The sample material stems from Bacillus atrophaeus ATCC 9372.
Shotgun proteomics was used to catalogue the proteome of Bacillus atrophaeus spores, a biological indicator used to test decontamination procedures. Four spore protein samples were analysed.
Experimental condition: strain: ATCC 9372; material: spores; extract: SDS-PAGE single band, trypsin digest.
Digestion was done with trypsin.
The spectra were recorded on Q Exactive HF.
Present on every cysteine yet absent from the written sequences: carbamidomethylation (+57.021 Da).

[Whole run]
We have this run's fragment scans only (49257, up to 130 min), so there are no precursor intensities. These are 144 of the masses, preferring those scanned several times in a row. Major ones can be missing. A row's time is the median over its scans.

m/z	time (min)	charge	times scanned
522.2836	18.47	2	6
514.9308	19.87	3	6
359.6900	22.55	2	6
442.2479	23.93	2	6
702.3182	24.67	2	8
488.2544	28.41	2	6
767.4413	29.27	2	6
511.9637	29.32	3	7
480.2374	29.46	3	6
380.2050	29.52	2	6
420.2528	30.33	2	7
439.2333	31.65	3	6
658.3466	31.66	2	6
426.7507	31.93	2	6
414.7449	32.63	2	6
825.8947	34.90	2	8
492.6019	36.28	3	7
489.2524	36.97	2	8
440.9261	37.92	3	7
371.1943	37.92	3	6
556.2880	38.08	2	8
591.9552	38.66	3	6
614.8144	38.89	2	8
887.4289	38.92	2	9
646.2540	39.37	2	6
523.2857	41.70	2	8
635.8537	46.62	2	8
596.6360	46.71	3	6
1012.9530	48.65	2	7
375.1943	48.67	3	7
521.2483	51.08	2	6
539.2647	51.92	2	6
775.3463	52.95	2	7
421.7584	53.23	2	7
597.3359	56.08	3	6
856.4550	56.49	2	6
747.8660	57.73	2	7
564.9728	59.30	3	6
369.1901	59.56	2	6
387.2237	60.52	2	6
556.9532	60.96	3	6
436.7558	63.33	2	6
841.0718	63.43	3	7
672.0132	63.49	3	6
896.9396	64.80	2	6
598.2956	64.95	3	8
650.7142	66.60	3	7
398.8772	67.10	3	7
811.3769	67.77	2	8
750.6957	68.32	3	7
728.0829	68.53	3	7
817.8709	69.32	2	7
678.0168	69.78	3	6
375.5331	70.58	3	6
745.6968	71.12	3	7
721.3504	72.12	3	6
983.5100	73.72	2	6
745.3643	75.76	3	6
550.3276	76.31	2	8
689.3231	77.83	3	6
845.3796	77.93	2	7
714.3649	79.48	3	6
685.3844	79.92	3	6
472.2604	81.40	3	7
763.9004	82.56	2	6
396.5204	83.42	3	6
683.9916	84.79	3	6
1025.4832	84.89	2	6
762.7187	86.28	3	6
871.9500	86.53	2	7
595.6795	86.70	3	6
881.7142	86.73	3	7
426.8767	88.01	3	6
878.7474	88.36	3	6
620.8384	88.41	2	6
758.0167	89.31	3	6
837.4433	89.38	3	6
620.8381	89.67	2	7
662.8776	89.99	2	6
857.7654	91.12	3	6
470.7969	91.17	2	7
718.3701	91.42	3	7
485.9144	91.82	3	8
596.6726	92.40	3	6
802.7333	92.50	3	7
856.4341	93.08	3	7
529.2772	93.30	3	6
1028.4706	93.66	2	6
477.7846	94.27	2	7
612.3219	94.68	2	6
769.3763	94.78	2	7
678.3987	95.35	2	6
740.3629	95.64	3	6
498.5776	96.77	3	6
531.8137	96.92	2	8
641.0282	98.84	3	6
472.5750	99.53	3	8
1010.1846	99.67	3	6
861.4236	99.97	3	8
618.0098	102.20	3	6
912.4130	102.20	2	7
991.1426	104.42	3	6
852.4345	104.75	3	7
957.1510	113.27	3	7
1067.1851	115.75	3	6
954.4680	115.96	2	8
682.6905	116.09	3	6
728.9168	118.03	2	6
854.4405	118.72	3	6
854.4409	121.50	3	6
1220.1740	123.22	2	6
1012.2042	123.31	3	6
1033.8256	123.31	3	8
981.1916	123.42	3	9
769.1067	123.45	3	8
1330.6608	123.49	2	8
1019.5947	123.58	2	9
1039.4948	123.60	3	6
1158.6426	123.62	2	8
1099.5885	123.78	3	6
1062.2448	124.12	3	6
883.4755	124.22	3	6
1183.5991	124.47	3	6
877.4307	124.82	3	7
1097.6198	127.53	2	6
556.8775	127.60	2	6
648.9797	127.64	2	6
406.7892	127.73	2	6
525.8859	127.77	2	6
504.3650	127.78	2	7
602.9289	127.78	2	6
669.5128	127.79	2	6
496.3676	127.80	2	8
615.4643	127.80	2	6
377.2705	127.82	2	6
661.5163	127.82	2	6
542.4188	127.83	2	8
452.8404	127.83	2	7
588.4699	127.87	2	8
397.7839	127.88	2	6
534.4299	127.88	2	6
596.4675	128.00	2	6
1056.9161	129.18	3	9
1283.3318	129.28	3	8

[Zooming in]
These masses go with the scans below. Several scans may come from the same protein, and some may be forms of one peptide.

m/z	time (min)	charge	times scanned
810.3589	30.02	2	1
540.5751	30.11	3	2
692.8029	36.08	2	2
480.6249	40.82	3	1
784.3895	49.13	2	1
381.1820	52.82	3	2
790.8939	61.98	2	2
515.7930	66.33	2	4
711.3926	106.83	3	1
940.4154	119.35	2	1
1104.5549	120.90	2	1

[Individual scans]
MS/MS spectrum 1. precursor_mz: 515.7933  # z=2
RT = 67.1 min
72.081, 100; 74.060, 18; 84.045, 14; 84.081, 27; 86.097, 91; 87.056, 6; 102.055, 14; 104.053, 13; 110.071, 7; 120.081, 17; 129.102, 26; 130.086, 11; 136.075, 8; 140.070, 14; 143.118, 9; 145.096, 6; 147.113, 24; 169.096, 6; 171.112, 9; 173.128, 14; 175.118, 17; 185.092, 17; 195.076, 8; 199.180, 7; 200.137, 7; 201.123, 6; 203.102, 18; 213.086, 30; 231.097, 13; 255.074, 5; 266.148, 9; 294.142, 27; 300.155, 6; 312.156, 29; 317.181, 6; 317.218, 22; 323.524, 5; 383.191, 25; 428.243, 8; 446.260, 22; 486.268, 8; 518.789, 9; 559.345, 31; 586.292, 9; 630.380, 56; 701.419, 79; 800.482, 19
Fragment ions:
m/z 72.081: imm. V
m/z 74.060: imm. T
m/z 84.045: imm. E-H2O
m/z 84.081: imm. K-NH3
m/z 86.097: imm. L/I
m/z 102.055: a1
m/z 129.102: y1-H2O
m/z 130.086: y1-NH3
m/z 143.118: VA-CO internal
m/z 147.113: y1
m/z 171.112: VA internal
m/z 173.128: TV-CO internal
m/z 201.123: TV internal
m/z 203.102: a2
m/z 213.086: b2-H2O
m/z 231.097: b2
m/z 300.155: IEG internal
m/z 312.156: b3-H2O
m/z 317.218: y3
m/z 383.191: b4-H2O
m/z 446.260: y4
m/z 559.345: y5
m/z 630.380: y6
m/z 701.419: y7
m/z 800.482: y8
Possible sequences:
1. ETVAAIEGLK (99%)
From: Stress response protein (BATR1942_11935, A0ABM5LZG3)

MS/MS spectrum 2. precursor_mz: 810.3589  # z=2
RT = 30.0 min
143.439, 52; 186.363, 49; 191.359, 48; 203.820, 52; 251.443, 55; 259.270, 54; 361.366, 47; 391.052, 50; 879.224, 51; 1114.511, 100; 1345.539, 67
Fragment ions:
m/z 1114.511: y9
Possible sequences:
1. TSGEMTDYTTKEEK (60%)
From: Stress response protein (BATR1942_11935, A0ABM5LZG3), if the peptide is right

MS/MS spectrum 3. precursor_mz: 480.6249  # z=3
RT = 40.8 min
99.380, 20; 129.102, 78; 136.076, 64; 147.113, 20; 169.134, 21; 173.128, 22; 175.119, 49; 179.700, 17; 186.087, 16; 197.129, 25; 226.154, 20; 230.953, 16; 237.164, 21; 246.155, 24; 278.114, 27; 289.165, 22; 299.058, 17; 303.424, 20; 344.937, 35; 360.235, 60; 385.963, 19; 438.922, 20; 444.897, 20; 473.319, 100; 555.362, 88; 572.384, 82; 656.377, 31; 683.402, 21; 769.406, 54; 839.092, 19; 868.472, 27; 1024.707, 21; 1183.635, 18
Fragment ions:
m/z 169.134: PV-CO internal
m/z 175.119: y1
m/z 197.129: PV internal
m/z 226.154: b2
m/z 237.164: y4 2+
m/z 360.235: y3
m/z 473.319: y4
m/z 555.362: y5-NH3
m/z 572.384: y5
m/z 656.377: y12 2+
m/z 769.406: b7
m/z 868.472: b8
Possible sequences:
1. KPVVTDEVVIGKR (99%)
From: Stress response protein (BATR1942_11935, A0ABM5LZG3)

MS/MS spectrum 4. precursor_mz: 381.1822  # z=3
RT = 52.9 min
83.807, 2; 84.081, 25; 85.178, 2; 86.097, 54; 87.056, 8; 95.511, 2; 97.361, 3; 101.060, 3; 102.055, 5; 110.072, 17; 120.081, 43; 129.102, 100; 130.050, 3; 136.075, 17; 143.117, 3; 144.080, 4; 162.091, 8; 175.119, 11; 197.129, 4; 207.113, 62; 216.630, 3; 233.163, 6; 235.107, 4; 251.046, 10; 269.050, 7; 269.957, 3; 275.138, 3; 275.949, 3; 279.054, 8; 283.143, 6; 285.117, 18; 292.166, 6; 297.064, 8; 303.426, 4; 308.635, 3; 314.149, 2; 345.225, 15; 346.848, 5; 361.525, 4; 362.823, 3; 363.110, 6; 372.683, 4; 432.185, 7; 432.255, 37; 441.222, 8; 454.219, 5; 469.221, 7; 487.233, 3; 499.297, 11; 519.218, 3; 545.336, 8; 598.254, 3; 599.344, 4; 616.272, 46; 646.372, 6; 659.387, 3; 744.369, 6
Fragment ions:
m/z 84.081: imm. K-NH3
m/z 102.055: imm. E
m/z 110.072: imm. H
m/z 120.081: imm. F
m/z 130.050: y1-H2O
m/z 136.075: imm. Y
m/z 207.113: a2
m/z 235.107: b2
m/z 285.117: y2
m/z 308.635: y5 2+
m/z 372.683: y6 2+
m/z 432.185: y3
m/z 454.219: y7 2+
m/z 469.221: PSFH internal
m/z 519.218: y4
m/z 598.254: y5-H2O
m/z 616.272: y5
m/z 744.369: y6
Possible sequences:
1. SFYKPSFHE (99%)
From: 3'-5' exoribonuclease YhaM (yhaM, A0ABM5LUH6)

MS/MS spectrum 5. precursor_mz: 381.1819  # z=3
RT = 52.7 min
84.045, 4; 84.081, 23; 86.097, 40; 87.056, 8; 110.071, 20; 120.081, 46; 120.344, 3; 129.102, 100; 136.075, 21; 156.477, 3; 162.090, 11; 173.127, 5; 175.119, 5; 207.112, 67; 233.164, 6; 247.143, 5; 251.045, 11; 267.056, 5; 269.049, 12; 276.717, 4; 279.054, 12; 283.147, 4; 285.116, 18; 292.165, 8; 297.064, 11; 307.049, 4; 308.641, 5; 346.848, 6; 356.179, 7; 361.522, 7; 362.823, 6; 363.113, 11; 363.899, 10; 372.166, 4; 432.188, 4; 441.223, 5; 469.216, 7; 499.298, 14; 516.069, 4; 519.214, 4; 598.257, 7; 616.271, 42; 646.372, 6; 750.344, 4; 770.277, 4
Same precursor as scan 4 and at about the same time. The peaks in common include that scan's y2, y3, y4, y5 and y5 2+.
Fragment ions:
m/z 84.045: imm. E-H2O
m/z 84.081: imm. K-NH3
m/z 110.071: imm. H
m/z 120.081: imm. F
m/z 136.075: imm. Y
m/z 207.112: a2
m/z 285.116: y2
m/z 308.641: y5 2+
m/z 372.166: SFH internal
m/z 432.188: y3
m/z 469.216: PSFH internal
m/z 519.214: y4
m/z 598.257: y5-H2O
m/z 616.271: y5
Possible sequences:
1. SFYKPSFHE (98%)
From: 3'-5' exoribonuclease YhaM (yhaM, A0ABM5LUH6)

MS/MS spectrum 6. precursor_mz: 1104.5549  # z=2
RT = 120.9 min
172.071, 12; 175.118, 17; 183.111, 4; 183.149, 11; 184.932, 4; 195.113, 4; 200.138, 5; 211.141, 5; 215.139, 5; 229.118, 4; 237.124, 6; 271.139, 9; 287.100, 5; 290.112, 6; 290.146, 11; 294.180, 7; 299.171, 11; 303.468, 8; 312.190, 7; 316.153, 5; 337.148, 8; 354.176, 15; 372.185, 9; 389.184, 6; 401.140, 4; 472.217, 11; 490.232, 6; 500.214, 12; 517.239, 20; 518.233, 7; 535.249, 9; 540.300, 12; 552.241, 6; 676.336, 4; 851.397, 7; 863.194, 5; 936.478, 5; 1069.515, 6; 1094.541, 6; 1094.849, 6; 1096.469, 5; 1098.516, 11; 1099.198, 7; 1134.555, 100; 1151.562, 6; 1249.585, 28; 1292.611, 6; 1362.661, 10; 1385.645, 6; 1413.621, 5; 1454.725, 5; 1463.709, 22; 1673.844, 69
Fragment ions:
m/z 172.071: b2
m/z 175.118: y1
m/z 215.139: IT internal
m/z 229.118: ID internal
m/z 271.139: b3
m/z 290.146: y2
m/z 294.180: PIT-H2O internal
m/z 312.190: PIT internal
m/z 354.176: b4-H2O
m/z 372.185: b4
m/z 517.239: b5-H2O
m/z 535.249: b5
m/z 540.300: PITID internal
m/z 552.241: y4
m/z 851.397: y6
m/z 1134.555: y9
m/z 1249.585: y10
m/z 1362.661: y11
m/z 1463.709: y12
m/z 1673.844: y14
Possible sequences:
1. GNVTYPITIDPSVWIFDDR (99%)
From: Peptidyl-prolyl cis-trans isomerase (BATR1942_05185, A0ABM5LW02)

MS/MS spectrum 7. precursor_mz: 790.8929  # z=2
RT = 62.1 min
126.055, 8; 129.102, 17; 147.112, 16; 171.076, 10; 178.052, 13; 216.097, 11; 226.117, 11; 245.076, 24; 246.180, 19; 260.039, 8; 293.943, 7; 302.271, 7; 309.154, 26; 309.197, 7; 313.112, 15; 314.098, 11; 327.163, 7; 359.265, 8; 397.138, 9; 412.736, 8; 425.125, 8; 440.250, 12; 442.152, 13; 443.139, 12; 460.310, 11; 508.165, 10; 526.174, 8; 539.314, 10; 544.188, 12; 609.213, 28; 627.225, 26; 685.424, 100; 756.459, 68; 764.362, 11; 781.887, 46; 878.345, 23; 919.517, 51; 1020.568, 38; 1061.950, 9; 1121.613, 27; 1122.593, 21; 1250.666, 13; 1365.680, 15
Fragment ions:
m/z 129.102: y1-H2O
m/z 147.112: y1
m/z 216.097: b2
m/z 226.117: PQ internal
m/z 245.076: DE internal
m/z 246.180: y2
m/z 309.154: PQT-H2O internal
m/z 313.112: b3-H2O
m/z 314.098: b3-NH3
m/z 327.163: PQT internal
m/z 359.265: y3
m/z 440.250: PQTI internal
m/z 442.152: b4-H2O
m/z 443.139: b4-NH3
m/z 460.310: y4
m/z 539.314: PQTIV internal
m/z 544.188: b5-NH3
m/z 685.424: y6
m/z 756.459: y7
m/z 781.887: prec-H2O 2+
m/z 878.345: b8-H2O
m/z 919.517: y8
m/z 1020.568: y9
m/z 1121.613: y10
m/z 1250.666: y11
m/z 1365.680: y12
Possible sequences:
1. QSDETTYAPQTIVK (99%)
From: 3'-5' exoribonuclease YhaM (yhaM, A0ABM5LUH6)

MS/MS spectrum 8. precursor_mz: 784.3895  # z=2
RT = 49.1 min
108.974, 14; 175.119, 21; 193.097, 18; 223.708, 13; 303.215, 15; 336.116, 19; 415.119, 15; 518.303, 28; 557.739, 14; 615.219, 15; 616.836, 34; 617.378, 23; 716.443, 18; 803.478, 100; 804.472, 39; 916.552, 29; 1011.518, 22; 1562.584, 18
Fragment ions:
m/z 193.097: a2
m/z 303.215: y2
m/z 336.116: b3
m/z 518.303: y4
m/z 616.836: y11 2+
m/z 617.378: y5
m/z 716.443: y6
m/z 803.478: y7
m/z 916.552: y8
Possible sequences:
1. GYDSDNISVVTNRK (99%)
From: Stress response protein (BATR1942_11935, A0ABM5LZG3)

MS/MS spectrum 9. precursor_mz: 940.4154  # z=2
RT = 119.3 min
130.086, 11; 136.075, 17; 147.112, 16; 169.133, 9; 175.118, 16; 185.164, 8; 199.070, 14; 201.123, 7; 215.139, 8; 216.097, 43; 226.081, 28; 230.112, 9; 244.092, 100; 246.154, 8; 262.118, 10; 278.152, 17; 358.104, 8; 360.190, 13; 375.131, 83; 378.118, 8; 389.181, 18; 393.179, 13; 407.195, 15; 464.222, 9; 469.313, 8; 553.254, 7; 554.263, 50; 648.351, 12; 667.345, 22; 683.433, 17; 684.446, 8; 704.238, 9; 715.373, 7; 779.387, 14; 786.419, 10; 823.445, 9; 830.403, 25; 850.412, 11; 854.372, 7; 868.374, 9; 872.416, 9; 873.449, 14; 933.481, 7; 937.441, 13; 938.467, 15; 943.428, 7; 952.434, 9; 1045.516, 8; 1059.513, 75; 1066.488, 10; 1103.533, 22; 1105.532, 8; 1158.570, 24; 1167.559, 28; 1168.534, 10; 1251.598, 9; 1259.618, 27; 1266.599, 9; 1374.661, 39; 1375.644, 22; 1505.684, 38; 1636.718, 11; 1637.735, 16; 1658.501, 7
Fragment ions:
m/z 130.086: y1-NH3
m/z 136.075: imm. Y
m/z 147.112: y1
m/z 201.123: TV internal
m/z 216.097: a2
m/z 226.081: b2-H2O
m/z 230.112: TQ internal
m/z 244.092: b2
m/z 278.152: y2
m/z 358.104: b3-NH3
m/z 375.131: b3
m/z 389.181: y3-H2O
m/z 407.195: y3
m/z 554.263: y4
m/z 667.345: y5
m/z 704.238: b6-H2O
m/z 830.403: y6
m/z 1059.513: y8
m/z 1158.570: y9
m/z 1259.618: y10
m/z 1374.661: y11
m/z 1505.684: y12
m/z 1636.718: y13
Possible sequences:
1. NEMMDTVTQYIFEMK (99%)
From: 3'-5' exoribonuclease YhaM (yhaM, A0ABM5LUH6)

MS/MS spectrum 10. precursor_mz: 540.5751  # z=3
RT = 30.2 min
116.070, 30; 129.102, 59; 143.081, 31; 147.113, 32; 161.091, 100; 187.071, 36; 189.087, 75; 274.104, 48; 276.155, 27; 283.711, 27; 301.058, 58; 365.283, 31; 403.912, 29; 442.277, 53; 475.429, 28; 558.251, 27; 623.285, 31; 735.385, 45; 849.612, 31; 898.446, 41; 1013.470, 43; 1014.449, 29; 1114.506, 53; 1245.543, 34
Fragment ions:
m/z 129.102: y1-H2O
m/z 147.113: y1
m/z 161.091: a2
m/z 187.071: GE internal
m/z 189.087: b2
m/z 274.104: SGE internal
m/z 276.155: y2
m/z 623.285: y10 2+
m/z 735.385: y6
m/z 898.446: y7
m/z 1013.470: y8
m/z 1114.506: y9
m/z 1245.543: y10
Possible sequences:
1. TSGEMTDYTTKEEK (99%)
From: Stress response protein (BATR1942_11935, A0ABM5LZG3)

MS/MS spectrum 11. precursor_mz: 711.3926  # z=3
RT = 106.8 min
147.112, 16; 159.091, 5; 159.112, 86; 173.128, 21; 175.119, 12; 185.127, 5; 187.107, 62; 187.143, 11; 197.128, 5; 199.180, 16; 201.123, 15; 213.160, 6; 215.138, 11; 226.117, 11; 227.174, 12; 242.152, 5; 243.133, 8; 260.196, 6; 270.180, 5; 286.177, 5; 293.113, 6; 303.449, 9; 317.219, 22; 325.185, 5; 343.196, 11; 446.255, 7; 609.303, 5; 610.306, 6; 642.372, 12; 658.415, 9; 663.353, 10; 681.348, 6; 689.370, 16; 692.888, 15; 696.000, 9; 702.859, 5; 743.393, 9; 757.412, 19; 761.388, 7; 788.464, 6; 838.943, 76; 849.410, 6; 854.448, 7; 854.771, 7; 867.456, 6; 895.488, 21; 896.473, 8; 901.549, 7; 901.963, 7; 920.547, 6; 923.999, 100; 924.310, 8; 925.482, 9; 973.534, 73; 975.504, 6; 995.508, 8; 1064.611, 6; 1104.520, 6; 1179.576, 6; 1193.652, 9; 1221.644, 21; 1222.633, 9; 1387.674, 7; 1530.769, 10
Compared with scan 1, the neutral mass is about 1101.58 Da heavier. Recurring here: that scan's y1, y3 and y4.
Fragment ions:
m/z 147.112: y1
m/z 159.112: y3 2+
m/z 173.128: TV-CO internal
m/z 185.127: AI internal
m/z 187.107: b2
m/z 201.123: TV internal
m/z 215.138: IE-CO internal
m/z 243.133: IE internal
m/z 260.196: y2
m/z 270.180: VGI internal
m/z 286.177: b3
m/z 293.113: YE internal
m/z 317.219: y3
m/z 325.185: b4-H2O
m/z 343.196: b4
m/z 446.255: y4
m/z 642.372: y12 2+
m/z 692.888: y13 2+
m/z 757.412: y14 2+
m/z 838.943: y15 2+
m/z 895.488: y16 2+
m/z 923.999: y17 2+
m/z 973.534: y18 2+
Possible sequences:
1. SVVGIYETPRETVAAIEGLK (99%)
From: Stress response protein (BATR1942_11935, A0ABM5LZG3)

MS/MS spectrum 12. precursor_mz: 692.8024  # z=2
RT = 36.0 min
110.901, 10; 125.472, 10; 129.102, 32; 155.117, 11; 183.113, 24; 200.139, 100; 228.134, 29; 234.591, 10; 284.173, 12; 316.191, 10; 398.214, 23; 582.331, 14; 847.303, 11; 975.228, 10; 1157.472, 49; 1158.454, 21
Fragment ions:
m/z 129.102: y1-H2O
m/z 200.139: a2
m/z 228.134: b2
m/z 284.173: y2
m/z 398.214: y3
m/z 582.331: y5
m/z 1157.472: y10
Possible sequences:
1. NLDDDDDALNHK (90%)
From: Stress response protein (BATR1942_11935, A0ABM5LZG3)

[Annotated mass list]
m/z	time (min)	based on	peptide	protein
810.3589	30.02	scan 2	TSGEMTDYTTKEEK (uncertain)	Stress response protein (A0ABM5LZG3), if the peptide is right
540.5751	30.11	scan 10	TSGEMTDYTTKEEK	Stress response protein (A0ABM5LZG3)
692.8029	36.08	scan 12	NLDDDDDALNHK	Stress response protein (A0ABM5LZG3)
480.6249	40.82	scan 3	KPVVTDEVVIGKR	Stress response protein (A0ABM5LZG3)
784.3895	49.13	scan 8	GYDSDNISVVTNRK	Stress response protein (A0ABM5LZG3)
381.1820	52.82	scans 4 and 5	SFYKPSFHE	yhaM
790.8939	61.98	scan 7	QSDETTYAPQTIVK	yhaM
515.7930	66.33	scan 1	ETVAAIEGLK	Stress response protein (A0ABM5LZG3)
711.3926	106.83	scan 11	SVVGIYETPRETVAAIEGLK	Stress response protein (A0ABM5LZG3)
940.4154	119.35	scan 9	NEMMDTVTQYIFEMK	yhaM
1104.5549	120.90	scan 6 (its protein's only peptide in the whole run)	GNVTYPITIDPSVWIFDDR	Peptidyl-prolyl cis-trans isomerase (A0ABM5LW02) (rests on one peptide)

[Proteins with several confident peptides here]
- Scans 1, 3, 8, 10, 11 and 12: 6 peptides of Stress response protein (BATR1942_11935, A0ABM5LZG3). These scans cover residues 4-23, 26-39, 138-151, 231-243 and 270-281 of its 281 residues. Scan 2 may belong here too.
- Scans 4, 5, 7 and 9: 3 peptides of 3'-5' exoribonuclease YhaM (yhaM, A0ABM5LUH6). These scans cover residues 55-68, 110-124 and 306-314 of its 314 residues.